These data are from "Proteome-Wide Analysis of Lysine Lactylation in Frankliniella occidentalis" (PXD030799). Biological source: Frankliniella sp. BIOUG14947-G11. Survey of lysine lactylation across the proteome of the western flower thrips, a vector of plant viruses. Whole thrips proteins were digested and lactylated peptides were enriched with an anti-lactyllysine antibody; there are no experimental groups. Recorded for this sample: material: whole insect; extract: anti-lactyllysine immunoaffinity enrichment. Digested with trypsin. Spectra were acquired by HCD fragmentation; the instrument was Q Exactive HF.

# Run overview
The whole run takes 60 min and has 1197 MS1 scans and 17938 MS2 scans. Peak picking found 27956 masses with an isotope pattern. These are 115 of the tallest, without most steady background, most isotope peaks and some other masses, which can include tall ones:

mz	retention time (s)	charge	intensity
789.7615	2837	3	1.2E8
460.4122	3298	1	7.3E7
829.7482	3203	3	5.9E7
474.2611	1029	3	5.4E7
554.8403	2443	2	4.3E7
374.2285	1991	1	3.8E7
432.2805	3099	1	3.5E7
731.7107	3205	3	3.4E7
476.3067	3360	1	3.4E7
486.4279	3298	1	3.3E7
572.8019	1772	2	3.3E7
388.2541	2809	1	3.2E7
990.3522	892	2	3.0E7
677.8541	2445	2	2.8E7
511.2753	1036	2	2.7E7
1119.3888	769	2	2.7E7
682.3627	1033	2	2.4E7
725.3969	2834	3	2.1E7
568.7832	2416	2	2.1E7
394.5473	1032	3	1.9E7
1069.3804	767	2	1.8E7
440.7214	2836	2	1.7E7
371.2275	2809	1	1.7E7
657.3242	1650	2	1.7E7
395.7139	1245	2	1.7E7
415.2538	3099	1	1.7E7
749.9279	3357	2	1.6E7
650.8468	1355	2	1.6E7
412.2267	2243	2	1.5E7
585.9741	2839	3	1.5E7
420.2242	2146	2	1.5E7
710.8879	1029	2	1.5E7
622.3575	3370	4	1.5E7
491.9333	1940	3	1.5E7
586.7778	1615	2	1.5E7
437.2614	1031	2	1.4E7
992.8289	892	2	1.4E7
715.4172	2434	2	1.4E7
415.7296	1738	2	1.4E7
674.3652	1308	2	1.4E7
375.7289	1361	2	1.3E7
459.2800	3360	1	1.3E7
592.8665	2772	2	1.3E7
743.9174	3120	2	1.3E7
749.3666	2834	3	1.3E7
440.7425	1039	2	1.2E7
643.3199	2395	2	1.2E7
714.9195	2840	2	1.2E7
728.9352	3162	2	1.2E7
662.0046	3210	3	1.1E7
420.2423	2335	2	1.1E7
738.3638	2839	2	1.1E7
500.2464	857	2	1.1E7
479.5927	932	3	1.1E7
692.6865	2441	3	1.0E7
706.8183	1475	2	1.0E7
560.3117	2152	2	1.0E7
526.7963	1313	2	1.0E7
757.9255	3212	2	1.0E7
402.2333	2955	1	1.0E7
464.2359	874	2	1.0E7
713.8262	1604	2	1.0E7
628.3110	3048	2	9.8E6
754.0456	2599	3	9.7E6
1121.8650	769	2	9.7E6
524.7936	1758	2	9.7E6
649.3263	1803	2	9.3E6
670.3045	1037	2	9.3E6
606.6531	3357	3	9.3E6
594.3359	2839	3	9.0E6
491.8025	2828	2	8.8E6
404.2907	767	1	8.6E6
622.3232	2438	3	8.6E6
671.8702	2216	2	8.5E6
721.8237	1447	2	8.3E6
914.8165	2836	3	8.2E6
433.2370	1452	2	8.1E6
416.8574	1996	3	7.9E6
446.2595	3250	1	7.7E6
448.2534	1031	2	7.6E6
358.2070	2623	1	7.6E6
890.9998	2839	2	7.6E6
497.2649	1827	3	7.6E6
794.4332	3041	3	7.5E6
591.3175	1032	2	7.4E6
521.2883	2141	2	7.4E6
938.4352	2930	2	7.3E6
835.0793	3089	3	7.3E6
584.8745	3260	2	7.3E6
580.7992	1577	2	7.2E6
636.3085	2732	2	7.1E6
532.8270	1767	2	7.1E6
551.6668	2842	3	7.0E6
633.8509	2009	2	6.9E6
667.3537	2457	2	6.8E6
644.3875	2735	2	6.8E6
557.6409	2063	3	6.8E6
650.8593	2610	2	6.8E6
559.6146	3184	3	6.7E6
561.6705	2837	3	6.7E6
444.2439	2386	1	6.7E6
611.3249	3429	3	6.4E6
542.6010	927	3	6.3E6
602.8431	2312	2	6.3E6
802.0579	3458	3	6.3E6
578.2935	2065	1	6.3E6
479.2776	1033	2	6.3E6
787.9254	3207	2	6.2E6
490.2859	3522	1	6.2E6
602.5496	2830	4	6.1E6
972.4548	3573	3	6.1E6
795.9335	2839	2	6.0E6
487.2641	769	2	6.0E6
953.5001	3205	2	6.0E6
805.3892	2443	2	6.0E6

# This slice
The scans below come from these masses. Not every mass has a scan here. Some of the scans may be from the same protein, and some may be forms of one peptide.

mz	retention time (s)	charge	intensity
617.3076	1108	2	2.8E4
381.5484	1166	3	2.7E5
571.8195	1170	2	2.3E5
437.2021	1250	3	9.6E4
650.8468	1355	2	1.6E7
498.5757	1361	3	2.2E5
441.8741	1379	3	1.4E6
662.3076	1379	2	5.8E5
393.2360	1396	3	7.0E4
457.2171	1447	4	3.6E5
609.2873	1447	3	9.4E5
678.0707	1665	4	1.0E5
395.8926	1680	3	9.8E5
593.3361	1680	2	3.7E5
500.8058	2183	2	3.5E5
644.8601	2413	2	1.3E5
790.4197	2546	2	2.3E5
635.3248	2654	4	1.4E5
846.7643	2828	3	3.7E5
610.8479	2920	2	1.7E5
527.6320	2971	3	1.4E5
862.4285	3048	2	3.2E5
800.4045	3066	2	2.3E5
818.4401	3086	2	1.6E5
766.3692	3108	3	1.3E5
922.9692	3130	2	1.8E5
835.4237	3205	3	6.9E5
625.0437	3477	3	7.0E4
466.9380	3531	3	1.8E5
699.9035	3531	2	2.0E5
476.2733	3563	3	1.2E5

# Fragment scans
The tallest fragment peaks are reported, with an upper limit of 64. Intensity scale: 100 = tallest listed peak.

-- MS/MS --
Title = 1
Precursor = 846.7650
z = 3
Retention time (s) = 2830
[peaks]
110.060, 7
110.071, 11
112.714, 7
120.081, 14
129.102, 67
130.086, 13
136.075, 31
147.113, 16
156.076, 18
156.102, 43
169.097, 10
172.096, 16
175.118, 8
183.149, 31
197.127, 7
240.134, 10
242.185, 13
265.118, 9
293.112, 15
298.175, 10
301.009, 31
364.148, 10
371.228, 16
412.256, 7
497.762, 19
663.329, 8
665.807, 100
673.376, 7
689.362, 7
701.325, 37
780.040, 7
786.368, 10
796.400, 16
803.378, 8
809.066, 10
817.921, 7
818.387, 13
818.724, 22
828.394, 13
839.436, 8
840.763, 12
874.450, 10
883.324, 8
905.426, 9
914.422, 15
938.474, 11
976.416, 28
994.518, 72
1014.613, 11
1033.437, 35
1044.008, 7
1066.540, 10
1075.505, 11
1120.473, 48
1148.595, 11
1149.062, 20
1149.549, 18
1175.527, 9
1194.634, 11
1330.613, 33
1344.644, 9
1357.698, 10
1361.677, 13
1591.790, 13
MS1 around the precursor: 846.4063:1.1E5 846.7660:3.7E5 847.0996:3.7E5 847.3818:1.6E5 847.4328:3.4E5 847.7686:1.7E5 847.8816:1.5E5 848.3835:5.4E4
Peaks accounted for:
immonium H	110.071
y1-H2O	129.102
y1-NH3	130.086
immonium Y	136.075
y1	147.113
b2	242.185
b3	371.228
y8^2	497.762
b5	663.329
y12^2	796.400
y19^3	809.066
parent-H2O^3	840.763
y14^2	874.450
y15^2	938.474
y8	994.518
y18^2	1149.062
y9	1194.634
b11	1344.644
y10	1357.698
y12	1591.790
Sequences that fit: {"LKEYEQGVYAYK(lac)PHIEELEK": "very likely"}

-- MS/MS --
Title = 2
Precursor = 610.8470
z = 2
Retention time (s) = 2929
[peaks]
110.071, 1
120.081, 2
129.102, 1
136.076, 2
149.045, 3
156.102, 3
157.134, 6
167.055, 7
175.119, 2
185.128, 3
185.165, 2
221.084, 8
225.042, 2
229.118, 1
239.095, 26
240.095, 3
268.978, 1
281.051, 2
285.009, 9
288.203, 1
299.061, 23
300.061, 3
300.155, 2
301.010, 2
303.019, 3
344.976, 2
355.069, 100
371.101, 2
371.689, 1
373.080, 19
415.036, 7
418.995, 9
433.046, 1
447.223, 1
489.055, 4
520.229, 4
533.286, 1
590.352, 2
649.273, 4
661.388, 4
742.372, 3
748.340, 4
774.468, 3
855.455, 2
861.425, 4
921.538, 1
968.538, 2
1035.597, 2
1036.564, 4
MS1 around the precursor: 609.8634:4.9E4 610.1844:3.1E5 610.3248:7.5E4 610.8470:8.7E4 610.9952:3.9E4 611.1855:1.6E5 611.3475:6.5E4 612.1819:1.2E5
Peaks accounted for:
immonium F	120.081
y1-H2O	129.102
a2	157.134
b2	185.128
b3	300.155
b4	447.223
y5	590.352
y6	661.388
y7	774.468
y8	921.538
y9	1036.564
Sequences that fit: {"ALDFIASK(lac)GVK": "long shot"}

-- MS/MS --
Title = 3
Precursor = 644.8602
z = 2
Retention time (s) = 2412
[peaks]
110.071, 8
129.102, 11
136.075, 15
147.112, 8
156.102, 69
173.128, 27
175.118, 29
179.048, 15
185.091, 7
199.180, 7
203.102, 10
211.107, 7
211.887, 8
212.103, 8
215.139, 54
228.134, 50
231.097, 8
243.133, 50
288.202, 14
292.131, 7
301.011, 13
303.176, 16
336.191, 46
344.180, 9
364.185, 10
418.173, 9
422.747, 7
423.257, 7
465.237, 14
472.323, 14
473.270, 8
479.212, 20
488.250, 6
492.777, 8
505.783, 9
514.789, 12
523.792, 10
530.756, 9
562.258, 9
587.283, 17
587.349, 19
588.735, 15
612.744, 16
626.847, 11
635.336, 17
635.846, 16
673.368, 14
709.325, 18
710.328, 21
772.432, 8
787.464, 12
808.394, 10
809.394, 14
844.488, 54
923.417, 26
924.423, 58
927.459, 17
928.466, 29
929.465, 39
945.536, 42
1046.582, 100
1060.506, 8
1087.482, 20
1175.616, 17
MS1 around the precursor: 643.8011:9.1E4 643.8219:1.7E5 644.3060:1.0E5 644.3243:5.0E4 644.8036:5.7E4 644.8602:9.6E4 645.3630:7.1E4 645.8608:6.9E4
Peaks accounted for:
y1	175.118
a2	215.139
b2	243.133
y2	288.202
b3	344.180
y7^2	422.747
y4	472.323
y8^2	473.270
y9-H2O^2	514.789
y9^2	523.792
y5	587.349
parent-H2O^2	635.846
y6	787.464
y7	844.488
y8	945.536
y9	1046.582
y10	1175.616
Sequences that fit: {"IETTGK(lac)DAILR": "very likely"}

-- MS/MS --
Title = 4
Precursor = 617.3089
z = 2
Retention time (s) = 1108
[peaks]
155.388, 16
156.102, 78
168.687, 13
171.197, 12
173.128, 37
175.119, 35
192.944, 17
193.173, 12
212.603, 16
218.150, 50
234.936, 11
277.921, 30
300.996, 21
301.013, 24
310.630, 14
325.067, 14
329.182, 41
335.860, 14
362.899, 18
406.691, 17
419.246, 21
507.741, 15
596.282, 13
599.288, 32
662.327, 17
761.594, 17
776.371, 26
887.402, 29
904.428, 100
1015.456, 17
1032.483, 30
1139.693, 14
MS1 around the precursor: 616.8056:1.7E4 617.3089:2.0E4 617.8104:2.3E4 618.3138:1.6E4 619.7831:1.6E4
Peaks accounted for:
a1	173.128
y1	175.119
b2	329.182
y3	419.246
y8-H2O^2	507.741
y5	662.327
y6	776.371
y7-NH3	887.402
y7	904.428
y8-NH3	1015.456
y8	1032.483
Sequences that fit: {"K(lac)QQNNEMLR isolated at M+1": "very likely"}

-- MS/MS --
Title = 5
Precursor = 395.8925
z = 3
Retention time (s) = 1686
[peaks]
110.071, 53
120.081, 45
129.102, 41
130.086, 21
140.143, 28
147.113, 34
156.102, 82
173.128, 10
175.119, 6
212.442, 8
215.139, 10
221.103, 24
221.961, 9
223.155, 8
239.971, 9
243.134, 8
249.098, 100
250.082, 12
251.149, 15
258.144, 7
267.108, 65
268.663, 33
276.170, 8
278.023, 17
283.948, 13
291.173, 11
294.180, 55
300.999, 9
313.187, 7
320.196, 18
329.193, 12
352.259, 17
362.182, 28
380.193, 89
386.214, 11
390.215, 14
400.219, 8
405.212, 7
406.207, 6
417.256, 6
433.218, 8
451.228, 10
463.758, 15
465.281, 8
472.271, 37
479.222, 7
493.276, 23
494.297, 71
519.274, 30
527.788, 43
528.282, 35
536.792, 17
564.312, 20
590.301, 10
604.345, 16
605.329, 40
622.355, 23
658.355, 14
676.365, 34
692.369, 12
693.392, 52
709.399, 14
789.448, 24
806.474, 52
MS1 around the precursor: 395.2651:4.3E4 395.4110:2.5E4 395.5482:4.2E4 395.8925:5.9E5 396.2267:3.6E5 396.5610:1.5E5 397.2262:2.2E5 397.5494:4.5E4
Peaks accounted for:
immonium H	110.071
immonium F	120.081
y1-H2O	129.102
y1-NH3	130.086
y1	147.113
a2	215.139
internal HL-CO	223.155
b2	243.134
internal EH-H2O	249.098
internal HL	251.149
internal EH	267.108
y2-H2O	276.170
y2	294.180
internal LAQ	313.187
b3-H2O	362.182
b3	380.193
parent-NH3^3	390.215
internal AQK(lac)	400.219
internal EHLA	451.228
y7-NH3^2	463.758
a4	465.281
y7^2	472.271
b4	493.276
y3	494.297
y8-H2O^2	527.788
y8-NH3^2	528.282
y8^2	536.792
b5	564.312
y4-H2O	604.345
y4-NH3	605.329
y4	622.355
y5-NH3	676.365
b6	692.369
y5	693.392
y6-NH3	789.448
y6	806.474
Sequences that fit: {"LEHLAQK(lac)FK": "very likely"}

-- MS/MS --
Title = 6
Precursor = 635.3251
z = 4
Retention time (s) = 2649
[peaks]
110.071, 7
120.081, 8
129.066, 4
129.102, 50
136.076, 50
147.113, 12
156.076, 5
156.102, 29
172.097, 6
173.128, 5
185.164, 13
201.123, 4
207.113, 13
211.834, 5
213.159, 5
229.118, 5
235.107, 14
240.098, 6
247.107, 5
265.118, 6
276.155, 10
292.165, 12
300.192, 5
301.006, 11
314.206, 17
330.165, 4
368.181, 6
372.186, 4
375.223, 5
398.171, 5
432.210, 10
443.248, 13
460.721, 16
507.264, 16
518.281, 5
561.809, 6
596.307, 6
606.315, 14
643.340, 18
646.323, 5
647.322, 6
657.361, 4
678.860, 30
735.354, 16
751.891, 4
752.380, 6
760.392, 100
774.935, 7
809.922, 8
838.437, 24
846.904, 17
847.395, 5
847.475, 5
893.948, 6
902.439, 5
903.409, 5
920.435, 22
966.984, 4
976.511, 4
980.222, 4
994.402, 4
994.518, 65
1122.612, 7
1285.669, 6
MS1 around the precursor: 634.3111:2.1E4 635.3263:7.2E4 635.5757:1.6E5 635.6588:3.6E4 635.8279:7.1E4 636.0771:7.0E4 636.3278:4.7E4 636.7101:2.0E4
Peaks accounted for:
immonium H	110.071
y1-H2O	129.102
immonium Y	136.076
y1	147.113
internal YA-CO	207.113
internal YA	235.107
y2	276.155
internal YK	292.165
b2	314.206
internal K(lac)E	330.165
b5^2	368.181
internal YAY	398.171
b6^2	432.210
b3	443.248
b7^2	460.721
y12^3	507.264
y4	518.281
y9^2	561.809
b4	606.315
y10^2	643.340
y5	647.322
y11^2	678.860
b5	735.354
y12^2	760.392
y13^2	809.922
y14^2	838.437
y15-NH3^2	893.948
b7-NH3	903.409
b7	920.435
y16^2	966.984
y8-H2O	976.511
y8	994.518
y9	1122.612
y10	1285.669
Sequences that fit: {"LK(lac)EYEQGVYAYKPHIEELEK": "toss-up"}

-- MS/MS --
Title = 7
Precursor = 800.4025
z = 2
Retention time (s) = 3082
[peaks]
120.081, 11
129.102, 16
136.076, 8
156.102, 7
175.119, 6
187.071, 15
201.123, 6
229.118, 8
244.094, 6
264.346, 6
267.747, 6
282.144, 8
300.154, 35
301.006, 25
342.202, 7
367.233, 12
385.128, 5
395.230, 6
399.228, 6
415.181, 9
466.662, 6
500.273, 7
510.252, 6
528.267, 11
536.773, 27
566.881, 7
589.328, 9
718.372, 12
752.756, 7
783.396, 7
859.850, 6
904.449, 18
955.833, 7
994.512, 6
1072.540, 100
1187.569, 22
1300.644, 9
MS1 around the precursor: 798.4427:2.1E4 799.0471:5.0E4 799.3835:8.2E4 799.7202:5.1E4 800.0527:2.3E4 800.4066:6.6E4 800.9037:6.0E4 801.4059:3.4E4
Peaks accounted for:
y1-H2O	129.102
b2	187.071
internal LD-CO	201.123
internal LD	229.118
b3-H2O	282.144
b3	300.154
internal LLD	342.202
b4-H2O	395.230
a5	500.273
b5-H2O	510.252
b5	528.267
y8^2	536.773
y4	589.328
y5	718.372
y6	904.449
y8	1072.540
y9	1187.569
y10	1300.644
Sequences that fit: {"EGLLDPAWEK(cm)QQK": "likely"}

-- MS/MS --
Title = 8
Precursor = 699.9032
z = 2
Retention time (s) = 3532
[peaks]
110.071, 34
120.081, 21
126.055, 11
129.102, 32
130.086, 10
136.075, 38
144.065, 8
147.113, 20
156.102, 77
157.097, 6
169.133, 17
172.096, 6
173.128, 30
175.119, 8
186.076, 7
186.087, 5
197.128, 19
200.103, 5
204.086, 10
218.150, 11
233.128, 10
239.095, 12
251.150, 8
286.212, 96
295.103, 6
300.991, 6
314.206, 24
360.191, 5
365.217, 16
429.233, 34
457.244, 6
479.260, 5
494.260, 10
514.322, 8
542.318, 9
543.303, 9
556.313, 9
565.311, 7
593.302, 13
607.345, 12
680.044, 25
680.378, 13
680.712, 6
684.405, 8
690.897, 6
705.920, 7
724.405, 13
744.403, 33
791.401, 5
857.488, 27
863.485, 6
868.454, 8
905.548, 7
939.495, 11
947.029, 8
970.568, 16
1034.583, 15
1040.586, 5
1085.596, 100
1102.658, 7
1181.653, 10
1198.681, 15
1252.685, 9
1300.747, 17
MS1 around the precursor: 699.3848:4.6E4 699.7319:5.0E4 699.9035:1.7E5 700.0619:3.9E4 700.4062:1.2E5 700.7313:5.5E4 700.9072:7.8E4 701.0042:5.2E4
Peaks accounted for:
immonium H	110.071
immonium F	120.081
y1-H2O	129.102
y1-NH3	130.086
y1	147.113
a1	173.128
y2	218.150
internal LH	251.150
a2	286.212
b2	314.206
y3	365.217
b3	429.233
internal DILH	479.260
y4	494.260
a4	514.322
b4	542.318
y9^2	543.303
y5	607.345
parent-H2O^2	690.897
y6	744.403
y7	857.488
b7	905.548
y8	970.568
b8	1034.583
y9	1085.596
b9	1181.653
y10	1198.681
b10	1252.685
Sequences that fit: {"K(lac)IDILHLEFAK": "very likely"}

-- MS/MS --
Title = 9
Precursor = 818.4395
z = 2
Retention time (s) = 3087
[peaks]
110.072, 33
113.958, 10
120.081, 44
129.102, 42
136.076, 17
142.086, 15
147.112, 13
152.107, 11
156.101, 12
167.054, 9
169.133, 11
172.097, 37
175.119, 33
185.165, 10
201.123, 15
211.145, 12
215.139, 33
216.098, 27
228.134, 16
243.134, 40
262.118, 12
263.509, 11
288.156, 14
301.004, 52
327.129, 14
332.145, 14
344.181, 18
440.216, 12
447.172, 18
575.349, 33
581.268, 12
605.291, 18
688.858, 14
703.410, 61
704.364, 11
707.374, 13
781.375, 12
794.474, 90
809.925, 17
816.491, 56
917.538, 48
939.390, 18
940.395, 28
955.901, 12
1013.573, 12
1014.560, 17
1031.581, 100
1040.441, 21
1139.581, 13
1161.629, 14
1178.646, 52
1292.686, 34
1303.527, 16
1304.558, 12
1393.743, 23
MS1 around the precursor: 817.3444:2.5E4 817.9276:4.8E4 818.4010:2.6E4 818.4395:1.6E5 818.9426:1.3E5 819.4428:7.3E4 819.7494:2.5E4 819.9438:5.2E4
Peaks accounted for:
immonium F	120.081
y1	175.119
a2	215.139
internal TN	216.098
b2	243.134
internal NF	262.118
internal TK(cm)	288.156
b3	344.181
b4-H2O	440.216
y4	575.349
b5	605.291
y11-NH3^2	688.858
y5	703.410
parent-NH3^2	809.925
y6	816.491
y7	917.538
y8-H2O	1013.573
y8-NH3	1014.560
y8	1031.581
y9-NH3	1161.629
y9	1178.646
y10	1292.686
y11	1393.743
Sequences that fit: {"LETNFNTLQTK(cm)LR": "likely"}

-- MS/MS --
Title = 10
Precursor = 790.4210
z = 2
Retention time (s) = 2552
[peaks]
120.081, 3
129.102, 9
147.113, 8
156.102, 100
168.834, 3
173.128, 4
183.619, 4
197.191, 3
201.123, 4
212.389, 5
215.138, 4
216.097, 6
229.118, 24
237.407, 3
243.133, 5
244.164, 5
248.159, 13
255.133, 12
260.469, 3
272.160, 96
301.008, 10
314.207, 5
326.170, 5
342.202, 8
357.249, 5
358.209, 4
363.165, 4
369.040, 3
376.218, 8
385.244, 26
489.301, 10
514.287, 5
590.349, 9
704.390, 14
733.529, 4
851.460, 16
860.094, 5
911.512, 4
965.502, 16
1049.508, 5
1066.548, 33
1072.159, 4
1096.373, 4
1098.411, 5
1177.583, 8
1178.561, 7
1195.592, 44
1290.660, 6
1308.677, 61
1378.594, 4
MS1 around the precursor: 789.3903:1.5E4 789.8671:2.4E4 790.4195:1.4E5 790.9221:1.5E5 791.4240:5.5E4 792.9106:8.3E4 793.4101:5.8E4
Peaks accounted for:
immonium F	120.081
y1-H2O	129.102
y1	147.113
internal TL	215.138
internal TN	216.097
internal LE	243.133
a2	244.164
y2	248.159
b2-NH3	255.133
b2	272.160
internal K(lac)L	314.207
a3	357.249
y3-H2O	358.209
internal TNF	363.165
y3	376.218
b3	385.244
y4	489.301
b4	514.287
y5	590.349
y6	704.390
y7	851.460
y8	965.502
y9	1066.548
y10-H2O	1177.583
y10-NH3	1178.561
y10	1195.592
y11-H2O	1290.660
y11	1308.677
Sequences that fit: {"AK(lac)LETNFNTLQTK": "very likely"}

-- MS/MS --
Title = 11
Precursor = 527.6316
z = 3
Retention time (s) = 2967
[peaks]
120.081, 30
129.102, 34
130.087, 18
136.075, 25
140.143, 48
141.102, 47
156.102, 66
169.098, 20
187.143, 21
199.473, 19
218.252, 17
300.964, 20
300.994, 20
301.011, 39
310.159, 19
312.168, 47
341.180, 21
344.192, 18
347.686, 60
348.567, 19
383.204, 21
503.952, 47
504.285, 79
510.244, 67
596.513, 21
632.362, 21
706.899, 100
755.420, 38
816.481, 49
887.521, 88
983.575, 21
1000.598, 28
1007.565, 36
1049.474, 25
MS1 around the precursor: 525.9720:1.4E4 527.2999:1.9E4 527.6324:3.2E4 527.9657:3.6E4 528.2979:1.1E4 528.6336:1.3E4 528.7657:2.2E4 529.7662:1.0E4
Peaks accounted for:
immonium F	120.081
y1-H2O	129.102
y1-NH3	130.087
a2	141.102
b2	169.098
b7^2	347.686
b8^2	383.204
y14^3	503.952
y14^3 13C	504.285
internal PGFAH	510.244
y5	632.362
y13^2	706.899
y14^2	755.420
y7	816.481
y8	887.521
y9-NH3	983.575
y9	1000.598
Sequences that fit: {"APGFAHLAAIDK(lac)LGK": "long shot"}

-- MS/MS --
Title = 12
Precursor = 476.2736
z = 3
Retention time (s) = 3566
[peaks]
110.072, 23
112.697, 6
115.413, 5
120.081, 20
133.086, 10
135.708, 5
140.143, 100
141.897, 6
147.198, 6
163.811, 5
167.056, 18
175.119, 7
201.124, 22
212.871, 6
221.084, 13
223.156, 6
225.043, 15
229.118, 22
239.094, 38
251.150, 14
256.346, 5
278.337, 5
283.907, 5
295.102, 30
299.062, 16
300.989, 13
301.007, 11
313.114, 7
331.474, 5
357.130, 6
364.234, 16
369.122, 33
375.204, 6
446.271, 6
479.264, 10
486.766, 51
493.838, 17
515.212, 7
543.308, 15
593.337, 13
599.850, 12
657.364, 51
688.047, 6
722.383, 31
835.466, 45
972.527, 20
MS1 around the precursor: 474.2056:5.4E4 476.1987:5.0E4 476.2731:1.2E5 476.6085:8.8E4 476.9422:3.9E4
Peaks accounted for:
immonium H	110.072
immonium F	120.081
y1	175.119
a2	201.124
internal LH-CO	223.156
b2	229.118
internal LH	251.150
internal ILH	364.234
y3	446.271
internal DILH	479.264
y7^2	486.766
y8^2	543.308
y4	593.337
y9^2	599.850
y10^2	657.364
y5	722.383
y6	835.466
y7	972.527
Sequences that fit: {"IDILHLEFAK(lac)R": "very likely"}

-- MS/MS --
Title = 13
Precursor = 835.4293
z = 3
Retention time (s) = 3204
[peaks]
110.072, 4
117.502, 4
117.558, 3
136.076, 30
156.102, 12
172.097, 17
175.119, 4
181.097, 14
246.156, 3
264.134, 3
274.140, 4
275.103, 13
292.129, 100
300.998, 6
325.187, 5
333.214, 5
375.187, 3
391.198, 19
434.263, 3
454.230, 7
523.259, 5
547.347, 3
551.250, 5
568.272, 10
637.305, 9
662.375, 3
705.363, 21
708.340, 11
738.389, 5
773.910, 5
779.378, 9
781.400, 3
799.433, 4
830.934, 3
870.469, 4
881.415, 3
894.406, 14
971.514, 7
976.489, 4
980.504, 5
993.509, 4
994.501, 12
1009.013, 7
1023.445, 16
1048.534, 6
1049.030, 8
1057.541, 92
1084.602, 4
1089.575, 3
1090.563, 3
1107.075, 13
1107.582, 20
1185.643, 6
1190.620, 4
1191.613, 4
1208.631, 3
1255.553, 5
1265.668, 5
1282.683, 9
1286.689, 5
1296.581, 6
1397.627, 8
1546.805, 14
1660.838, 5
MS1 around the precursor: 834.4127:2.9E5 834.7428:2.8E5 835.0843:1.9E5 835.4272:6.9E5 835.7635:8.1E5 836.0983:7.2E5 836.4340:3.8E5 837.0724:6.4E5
Peaks accounted for:
immonium H	110.072
immonium Y	136.076
a2	264.134
b2-NH3	275.103
b2	292.129
internal QVP	325.187
y2	333.214
b3	391.198
y3	434.263
internal LENP	454.230
y4	547.347
internal PGGLEN	568.272
y5	662.375
y19^3	705.363
y20^3	738.389
y13^2	773.910
y6	799.433
y14^2	830.934
y7	870.469
y8	971.514
y17^2	980.504
y18^2	1009.013
y19-H2O^2	1048.534
y19-NH3^2	1049.030
y19^2	1057.541
y9	1084.602
y20^2	1107.075
y20^2 13C	1107.582
y10	1185.643
y11	1286.689
y13	1546.805
y14	1660.838
Sequences that fit: {"YQVPGGLENPYTTLTAHDLTK(cm)K": "likely"}

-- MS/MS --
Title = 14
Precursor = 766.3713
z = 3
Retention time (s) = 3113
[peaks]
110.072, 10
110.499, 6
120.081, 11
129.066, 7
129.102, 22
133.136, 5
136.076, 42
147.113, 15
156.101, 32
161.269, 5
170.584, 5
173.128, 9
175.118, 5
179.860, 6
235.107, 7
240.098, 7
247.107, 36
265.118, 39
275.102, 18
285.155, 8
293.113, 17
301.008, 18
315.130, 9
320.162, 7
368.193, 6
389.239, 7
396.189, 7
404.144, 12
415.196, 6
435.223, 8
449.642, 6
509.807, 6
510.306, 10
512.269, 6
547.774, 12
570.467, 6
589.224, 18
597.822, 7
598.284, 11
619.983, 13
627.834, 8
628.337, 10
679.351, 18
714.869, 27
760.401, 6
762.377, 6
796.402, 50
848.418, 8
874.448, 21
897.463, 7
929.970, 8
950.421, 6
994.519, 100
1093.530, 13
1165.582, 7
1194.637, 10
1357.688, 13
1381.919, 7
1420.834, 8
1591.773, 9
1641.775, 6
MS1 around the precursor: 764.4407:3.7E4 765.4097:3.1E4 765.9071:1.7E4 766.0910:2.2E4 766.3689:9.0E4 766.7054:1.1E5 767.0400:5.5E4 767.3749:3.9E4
Relative to scan 1, this peptide measures about 241.18 Da lighter. The peaks in common include scan 1's y1, y8, y9, y10, y12^2 and y14^2.
Peaks accounted for:
immonium H	110.072
y1-H2O	129.102
immonium Y	136.076
y1	147.113
internal YA	235.107
a2	265.118
b2-H2O	275.102
internal QGV	285.155
b2	293.113
internal EQG	315.130
internal GVY	320.162
y3	389.239
b3-H2O	404.144
internal AYK(lac)	435.223
b5-H2O	589.224
y9^2	597.822
internal YAYK(lac)	598.284
y10^2	679.351
y11^2	714.869
y6	760.401
y12^2	796.402
y14^2	874.448
y7	897.463
y15-NH3^2	929.970
y8	994.519
y9	1194.637
y10	1357.688
Sequences that fit: {"EYEQGVYAYK(lac)PHIEELEK": "very likely"}

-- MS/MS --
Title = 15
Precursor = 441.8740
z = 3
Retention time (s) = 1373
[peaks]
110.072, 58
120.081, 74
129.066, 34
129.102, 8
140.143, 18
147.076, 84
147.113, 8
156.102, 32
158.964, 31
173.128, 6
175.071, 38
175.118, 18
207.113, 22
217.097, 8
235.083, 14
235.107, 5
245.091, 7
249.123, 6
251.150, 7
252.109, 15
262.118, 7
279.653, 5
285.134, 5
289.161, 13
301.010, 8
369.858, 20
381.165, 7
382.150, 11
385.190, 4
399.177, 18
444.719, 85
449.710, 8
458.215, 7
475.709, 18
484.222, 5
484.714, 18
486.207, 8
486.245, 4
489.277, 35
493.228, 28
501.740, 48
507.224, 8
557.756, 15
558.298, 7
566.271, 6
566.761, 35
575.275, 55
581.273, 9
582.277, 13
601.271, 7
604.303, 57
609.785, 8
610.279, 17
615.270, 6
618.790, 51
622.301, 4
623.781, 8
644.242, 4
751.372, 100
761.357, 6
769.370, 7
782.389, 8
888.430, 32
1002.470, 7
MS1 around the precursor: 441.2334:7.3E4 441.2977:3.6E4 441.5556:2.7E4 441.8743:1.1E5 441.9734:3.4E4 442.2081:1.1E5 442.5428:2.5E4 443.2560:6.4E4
Peaks accounted for:
immonium H	110.072
immonium F	120.081
a2	147.076
b2	175.071
y1	175.118
internal SF-CO	207.113
internal SF-H2O	217.097
internal SF	235.107
internal NH	252.109
internal FN	262.118
internal HF	285.134
y2	289.161
internal FNH	399.177
y6^2	444.719
internal SFNH	486.207
y3	489.277
y7-NH3^2	493.228
y7^2	501.740
y8-H2O^2	566.271
y8-NH3^2	566.761
y8^2	575.275
y4	604.303
y9-H2O^2	609.785
y9-NH3^2	610.279
y9^2	618.790
y5	751.372
y6	888.430
y7	1002.470
Sequences that fit: {"SSFNHFDK(lac)NR": "very likely"}

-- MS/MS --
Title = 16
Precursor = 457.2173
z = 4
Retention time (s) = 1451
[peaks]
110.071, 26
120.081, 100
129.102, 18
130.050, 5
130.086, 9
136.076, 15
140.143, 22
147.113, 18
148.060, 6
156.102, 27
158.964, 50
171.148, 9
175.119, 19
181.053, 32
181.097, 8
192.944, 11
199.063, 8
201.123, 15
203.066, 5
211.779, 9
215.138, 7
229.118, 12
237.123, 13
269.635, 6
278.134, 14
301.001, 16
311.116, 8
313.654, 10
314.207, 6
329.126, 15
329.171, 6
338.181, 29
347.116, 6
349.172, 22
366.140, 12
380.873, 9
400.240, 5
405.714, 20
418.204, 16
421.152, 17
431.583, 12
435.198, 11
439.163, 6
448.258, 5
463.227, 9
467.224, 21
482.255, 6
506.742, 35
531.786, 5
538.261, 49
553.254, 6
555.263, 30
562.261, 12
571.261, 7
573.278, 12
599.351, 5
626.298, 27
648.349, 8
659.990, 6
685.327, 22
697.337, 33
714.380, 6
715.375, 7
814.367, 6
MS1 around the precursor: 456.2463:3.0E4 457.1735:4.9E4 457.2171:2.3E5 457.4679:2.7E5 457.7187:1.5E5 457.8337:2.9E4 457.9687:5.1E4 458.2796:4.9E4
Peaks accounted for:
immonium H	110.071
immonium F	120.081
y1	175.119
internal SD	203.066
b5^3	229.118
b4^2	269.635
y4^2	278.134
y5^2	313.654
b2	338.181
y6^2	349.172
y7^2	405.714
y3	418.204
y8^2	463.227
b3	467.224
y9^2	506.742
b4	538.261
y4	555.263
y10-H2O^2	562.261
y10^2	571.261
y5	626.298
b5	685.327
y6	697.337
b6	814.367
Sequences that fit: {"K(lac)HEAFESDLAAHQDR": "very likely"}

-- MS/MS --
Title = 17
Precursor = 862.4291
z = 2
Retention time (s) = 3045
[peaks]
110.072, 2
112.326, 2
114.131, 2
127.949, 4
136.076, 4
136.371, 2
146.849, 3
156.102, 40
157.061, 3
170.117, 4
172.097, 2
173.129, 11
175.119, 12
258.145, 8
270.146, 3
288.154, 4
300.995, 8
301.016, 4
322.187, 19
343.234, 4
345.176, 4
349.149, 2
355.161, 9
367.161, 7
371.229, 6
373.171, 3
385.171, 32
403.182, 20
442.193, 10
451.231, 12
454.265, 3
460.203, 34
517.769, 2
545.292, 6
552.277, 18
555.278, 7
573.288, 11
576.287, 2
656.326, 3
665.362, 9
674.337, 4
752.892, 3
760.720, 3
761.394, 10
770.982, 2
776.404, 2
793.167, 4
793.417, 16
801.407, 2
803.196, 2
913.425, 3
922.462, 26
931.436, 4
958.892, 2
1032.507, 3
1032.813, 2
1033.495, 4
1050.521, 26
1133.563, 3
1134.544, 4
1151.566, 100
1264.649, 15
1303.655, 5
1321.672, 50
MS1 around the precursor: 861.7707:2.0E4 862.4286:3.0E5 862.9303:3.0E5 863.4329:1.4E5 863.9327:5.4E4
Peaks accounted for:
y1	175.119
internal K(lac)G	258.145
internal SK(lac)-H2O	270.146
internal SK(lac)	288.154
y2	322.187
internal SK(lac)G	345.176
internal K(lac)GI	371.229
b3-H2O	385.171
b3	403.182
b4-H2O	442.193
y3	451.231
b4	460.203
a5	545.292
y4	552.277
b5-H2O	555.278
b5	573.288
y9^2	576.287
b6-H2O	656.326
y5	665.362
b6	674.337
y12-NH3^2	752.892
y12^2	761.394
y6	793.417
b8-H2O	913.425
y7	922.462
b8	931.436
y8-H2O	1032.507
y8-NH3	1033.495
y8	1050.521
y9-H2O	1133.563
y9-NH3	1134.544
y9	1151.566
y10	1264.649
y11-H2O	1303.655
y11	1321.672
Sequences that fit: {"DSK(lac)GITQEQLTEFR": "very likely"}

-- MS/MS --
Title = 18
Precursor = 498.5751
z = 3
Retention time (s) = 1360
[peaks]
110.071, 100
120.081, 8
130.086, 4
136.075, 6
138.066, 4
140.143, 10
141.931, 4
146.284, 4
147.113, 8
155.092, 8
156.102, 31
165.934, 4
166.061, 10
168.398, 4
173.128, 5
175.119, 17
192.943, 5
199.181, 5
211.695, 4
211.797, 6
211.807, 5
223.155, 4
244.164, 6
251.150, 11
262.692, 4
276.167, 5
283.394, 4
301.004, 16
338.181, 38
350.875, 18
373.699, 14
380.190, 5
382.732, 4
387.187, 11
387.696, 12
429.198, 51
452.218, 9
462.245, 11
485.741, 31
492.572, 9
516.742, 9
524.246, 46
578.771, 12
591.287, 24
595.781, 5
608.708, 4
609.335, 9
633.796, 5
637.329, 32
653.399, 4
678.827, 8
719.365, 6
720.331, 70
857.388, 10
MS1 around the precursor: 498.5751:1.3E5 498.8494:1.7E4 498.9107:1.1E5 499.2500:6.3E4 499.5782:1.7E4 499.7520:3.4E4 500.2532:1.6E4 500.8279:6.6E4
Peaks accounted for:
immonium H	110.071
y1	175.119
internal IH-CO	223.155
internal IH	251.150
y2	276.167
b2	338.181
internal IHE	380.190
internal K(lac)AD	387.187
b6^2	387.696
y6^2	429.198
b7^2	452.218
y3	462.245
y7^2	485.741
parent-H2O^3	492.572
b8^2	516.742
b4	524.246
y9^2	578.771
y4	591.287
a5	609.335
b5	637.329
y10^2	678.827
y5	720.331
y6	857.388
Sequences that fit: {"HK(lac)ADIHEEWTR": "very likely"}

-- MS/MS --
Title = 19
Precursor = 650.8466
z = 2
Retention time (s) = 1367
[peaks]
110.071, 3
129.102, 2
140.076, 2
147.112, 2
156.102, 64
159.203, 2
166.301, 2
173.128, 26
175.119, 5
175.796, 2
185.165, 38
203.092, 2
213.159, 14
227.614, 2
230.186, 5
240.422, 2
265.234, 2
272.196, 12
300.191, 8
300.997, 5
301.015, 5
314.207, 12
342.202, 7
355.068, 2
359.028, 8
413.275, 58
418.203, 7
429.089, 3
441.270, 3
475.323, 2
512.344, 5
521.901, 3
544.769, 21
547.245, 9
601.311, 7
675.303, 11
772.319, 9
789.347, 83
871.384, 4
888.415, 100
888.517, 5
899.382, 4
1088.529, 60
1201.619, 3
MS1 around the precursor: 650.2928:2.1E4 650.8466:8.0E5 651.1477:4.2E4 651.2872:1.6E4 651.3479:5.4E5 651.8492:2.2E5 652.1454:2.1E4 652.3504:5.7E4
Peaks accounted for:
y1	175.119
a2	185.165
b2	213.159
internal K(lac)V-CO	272.196
internal K(lac)V	300.191
internal LK(lac)	314.207
b3	413.275
y3	418.203
b4	512.344
y8^2	544.769
y4	547.245
y9^2	601.311
y5	675.303
y6-NH3	772.319
y6	789.347
y7-NH3	871.384
y7	888.415
y8	1088.529
y9	1201.619
Sequences that fit: {"VLK(lac)VNQENER": "very likely"}

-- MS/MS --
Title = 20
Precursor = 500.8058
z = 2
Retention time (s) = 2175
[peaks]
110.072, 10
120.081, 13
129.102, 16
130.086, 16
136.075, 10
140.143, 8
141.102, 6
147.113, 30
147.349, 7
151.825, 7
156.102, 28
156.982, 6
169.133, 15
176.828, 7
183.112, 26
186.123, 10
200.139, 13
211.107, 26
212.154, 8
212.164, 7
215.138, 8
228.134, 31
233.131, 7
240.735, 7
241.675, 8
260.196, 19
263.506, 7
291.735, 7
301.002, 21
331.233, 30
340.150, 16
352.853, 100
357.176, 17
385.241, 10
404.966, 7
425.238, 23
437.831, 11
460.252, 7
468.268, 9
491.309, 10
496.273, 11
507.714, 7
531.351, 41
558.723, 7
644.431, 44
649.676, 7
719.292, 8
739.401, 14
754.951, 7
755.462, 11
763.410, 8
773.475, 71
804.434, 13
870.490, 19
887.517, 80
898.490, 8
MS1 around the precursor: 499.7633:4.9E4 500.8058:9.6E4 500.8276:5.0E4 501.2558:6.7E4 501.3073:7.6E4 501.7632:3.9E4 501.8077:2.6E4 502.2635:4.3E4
Peaks accounted for:
y1-H2O	129.102
y1-NH3	130.086
y1	147.113
a2	200.139
b2-NH3	211.107
b2	228.134
y2	260.196
y3	331.233
b3-NH3	340.150
b3	357.176
internal LK(lac)A	385.241
y4	531.351
y5	644.431
y6-H2O	755.462
y6	773.475
y7-NH3	870.490
y7	887.517
Sequences that fit: {"LNELK(lac)ALK": "very likely"}

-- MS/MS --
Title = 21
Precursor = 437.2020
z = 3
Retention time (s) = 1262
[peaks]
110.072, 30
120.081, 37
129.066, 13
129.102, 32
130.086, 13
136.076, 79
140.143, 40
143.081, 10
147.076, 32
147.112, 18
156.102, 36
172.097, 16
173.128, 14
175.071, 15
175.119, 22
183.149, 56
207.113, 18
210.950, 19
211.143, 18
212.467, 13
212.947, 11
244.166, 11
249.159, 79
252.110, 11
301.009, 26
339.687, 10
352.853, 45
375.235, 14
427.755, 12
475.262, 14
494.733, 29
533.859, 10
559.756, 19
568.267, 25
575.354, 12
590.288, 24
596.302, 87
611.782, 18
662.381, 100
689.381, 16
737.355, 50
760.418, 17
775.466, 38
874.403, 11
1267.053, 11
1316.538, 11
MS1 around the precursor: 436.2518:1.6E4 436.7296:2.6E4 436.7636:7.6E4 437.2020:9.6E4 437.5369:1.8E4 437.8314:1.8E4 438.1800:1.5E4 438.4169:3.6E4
Compared with scan 15, this peptide measures about 14.02 Da lighter. Shared peaks include that scan's b2 and y1. Shifted by that mass, divided by the ion's charge: scan 15's y3 to 475.262, y4 to 590.288, y5 to 737.355, y7^2 to 494.733, y8^2 to 568.267.
Peaks accounted for:
immonium H	110.072
immonium F	120.081
a2	147.076
b2	175.071
y1	175.119
y3	475.262
y7^2	494.733
y8-NH3^2	559.756
y8^2	568.267
y4	590.288
y9^2	611.782
y5	737.355
Sequences that fit: {"SSFNHFDK(cm)NR": "likely"}

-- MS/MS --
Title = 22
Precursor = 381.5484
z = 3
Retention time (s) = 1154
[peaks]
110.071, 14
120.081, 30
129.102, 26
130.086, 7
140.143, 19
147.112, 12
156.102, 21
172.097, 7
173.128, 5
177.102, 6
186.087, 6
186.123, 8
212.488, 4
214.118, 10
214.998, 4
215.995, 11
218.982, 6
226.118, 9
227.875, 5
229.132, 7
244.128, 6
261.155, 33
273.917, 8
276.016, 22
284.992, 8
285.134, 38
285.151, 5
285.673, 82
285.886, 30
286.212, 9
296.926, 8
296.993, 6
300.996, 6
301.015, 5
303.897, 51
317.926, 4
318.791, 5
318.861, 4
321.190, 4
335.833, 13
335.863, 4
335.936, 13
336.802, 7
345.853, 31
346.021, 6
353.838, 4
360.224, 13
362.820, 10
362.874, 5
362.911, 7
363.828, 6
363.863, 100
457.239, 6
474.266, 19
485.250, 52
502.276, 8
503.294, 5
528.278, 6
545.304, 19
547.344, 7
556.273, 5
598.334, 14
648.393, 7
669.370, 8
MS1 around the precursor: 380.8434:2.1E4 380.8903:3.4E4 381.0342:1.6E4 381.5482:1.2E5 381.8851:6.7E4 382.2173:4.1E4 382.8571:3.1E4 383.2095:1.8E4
Peaks accounted for:
immonium H	110.071
immonium F	120.081
y1-H2O	129.102
y1-NH3	130.086
y1	147.112
y2-NH3	244.128
y2	261.155
b2	285.134
y3	360.224
y4-NH3	457.239
y4	474.266
b3	485.250
y5-NH3	528.278
y5	545.304
b4	598.334
b5	669.370
Sequences that fit: {"FHK(lac)IANVNK": "very likely"}

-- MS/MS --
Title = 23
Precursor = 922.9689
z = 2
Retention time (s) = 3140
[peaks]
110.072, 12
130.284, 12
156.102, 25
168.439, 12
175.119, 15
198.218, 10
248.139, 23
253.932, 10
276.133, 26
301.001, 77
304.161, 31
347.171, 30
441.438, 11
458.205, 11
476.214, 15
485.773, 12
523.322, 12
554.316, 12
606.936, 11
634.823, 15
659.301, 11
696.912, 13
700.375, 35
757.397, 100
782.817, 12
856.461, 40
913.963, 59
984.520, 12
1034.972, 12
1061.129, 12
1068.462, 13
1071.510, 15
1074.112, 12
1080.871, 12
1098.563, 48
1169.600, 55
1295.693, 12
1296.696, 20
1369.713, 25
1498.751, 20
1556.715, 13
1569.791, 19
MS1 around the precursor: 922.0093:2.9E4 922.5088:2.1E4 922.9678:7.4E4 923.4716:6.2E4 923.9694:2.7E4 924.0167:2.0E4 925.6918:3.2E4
Peaks accounted for:
y1	175.119
a2	248.139
b2	276.133
y2	304.161
b3	347.171
b4-H2O	458.205
b4	476.214
b5-NH3	659.301
y5	700.375
y6	757.397
y7	856.461
parent-H2O^2	913.963
y8	984.520
b9-NH3	1071.510
y9	1098.563
y10	1169.600
y11	1369.713
y12	1498.751
y13	1569.791
Sequences that fit: {"QFAEK(lac)ANQVGPWIER": "very likely"}

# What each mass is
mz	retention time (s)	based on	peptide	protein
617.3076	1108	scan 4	K(lac)QQNNEMLR isolated at M+1	Alpha-actinin, sarcomeric (A0A6J1SIE8)
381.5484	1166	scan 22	FHK(lac)IANVNK	Alpha-actinin, sarcomeric (A0A6J1SIE8)
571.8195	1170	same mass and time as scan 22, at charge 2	FHK(lac)IANVNK	Alpha-actinin, sarcomeric (A0A6J1SIE8)
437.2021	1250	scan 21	SSFNHFDK(cm)NR (uncertain)	Alpha-actinin, sarcomeric (A0A6J1SIE8), if the peptide is right
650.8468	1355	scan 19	VLK(lac)VNQENER	Alpha-actinin, sarcomeric (A0A6J1SIE8)
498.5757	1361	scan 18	HK(lac)ADIHEEWTR	Alpha-actinin, sarcomeric (A0A6J1SIE8)
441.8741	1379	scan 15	SSFNHFDK(lac)NR	Alpha-actinin, sarcomeric (A0A6J1SIE8)
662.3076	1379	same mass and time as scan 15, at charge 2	SSFNHFDK(lac)NR	Alpha-actinin, sarcomeric (A0A6J1SIE8)
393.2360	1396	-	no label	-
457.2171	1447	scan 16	K(lac)HEAFESDLAAHQDR	Alpha-actinin, sarcomeric (A0A6J1SIE8)
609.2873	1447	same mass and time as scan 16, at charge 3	K(lac)HEAFESDLAAHQDR	Alpha-actinin, sarcomeric (A0A6J1SIE8)
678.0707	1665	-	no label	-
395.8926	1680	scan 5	LEHLAQK(lac)FK	Alpha-actinin, sarcomeric (A0A6J1SIE8)
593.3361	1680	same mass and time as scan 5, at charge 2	LEHLAQK(lac)FK	Alpha-actinin, sarcomeric (A0A6J1SIE8)
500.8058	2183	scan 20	LNELK(lac)ALK	Alpha-actinin, sarcomeric (A0A6J1SIE8)
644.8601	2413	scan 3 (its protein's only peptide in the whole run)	IETTGK(lac)DAILR	Extracellular superoxide dismutase [Cu-Zn] (A0A8F9RZL4) (rests on one peptide)
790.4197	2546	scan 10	AK(lac)LETNFNTLQTK	Alpha-actinin, sarcomeric (A0A6J1SIE8)
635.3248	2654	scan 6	LK(lac)EYEQGVYAYKPHIEELEK (uncertain)	Alpha-actinin, sarcomeric (A0A6J1SIE8), if the peptide is right
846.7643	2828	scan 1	LKEYEQGVYAYK(lac)PHIEELEK	Alpha-actinin, sarcomeric (A0A6J1SIE8)
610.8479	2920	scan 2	ALDFIASK(lac)GVK (only a guess)	Alpha-actinin, sarcomeric (A0A6J1SIE8), if the peptide is right
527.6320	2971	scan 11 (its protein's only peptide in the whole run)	APGFAHLAAIDK(lac)LGK (only a guess)	Complex I-49kD (A0A6J1SMR3), if the peptide is right (rests on one peptide)
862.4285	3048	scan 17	DSK(lac)GITQEQLTEFR	Alpha-actinin, sarcomeric (A0A6J1SIE8)
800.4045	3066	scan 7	EGLLDPAWEK(cm)QQK (uncertain)	Alpha-actinin, sarcomeric (A0A6J1SIE8), if the peptide is right
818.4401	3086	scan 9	LETNFNTLQTK(cm)LR (uncertain)	Alpha-actinin, sarcomeric (A0A6J1SIE8), if the peptide is right
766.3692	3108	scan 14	EYEQGVYAYK(lac)PHIEELEK	Alpha-actinin, sarcomeric (A0A6J1SIE8)
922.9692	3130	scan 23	QFAEK(lac)ANQVGPWIER	Alpha-actinin, sarcomeric (A0A6J1SIE8)
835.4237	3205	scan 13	YQVPGGLENPYTTLTAHDLTK(cm)K (uncertain)	Alpha-actinin, sarcomeric (A0A6J1SIE8), if the peptide is right
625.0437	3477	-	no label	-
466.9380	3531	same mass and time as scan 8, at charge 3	K(lac)IDILHLEFAK	Alpha-actinin, sarcomeric (A0A6J1SIE8)
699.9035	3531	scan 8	K(lac)IDILHLEFAK	Alpha-actinin, sarcomeric (A0A6J1SIE8)
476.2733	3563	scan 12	IDILHLEFAK(lac)R	Alpha-actinin, sarcomeric (A0A6J1SIE8)

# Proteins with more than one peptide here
- Scans 1, 4, 5, 8, 10, 12, 14, 15, 16, 17, 18, 19, 20, 22 and 23: 15 peptides of Alpha-actinin, sarcomeric (LOC113207941, A0A6J1SIE8, Frankliniella occidentalis). These scans cover residues 92-100, 270-279, 337-349, 397-416, 432-439, 441-455, 511-522, 629-637, 639-653, 676-695 and 744-767 of its 897 residues. Scans 2, 6, 7, 9, 13 and 21 may belong here too.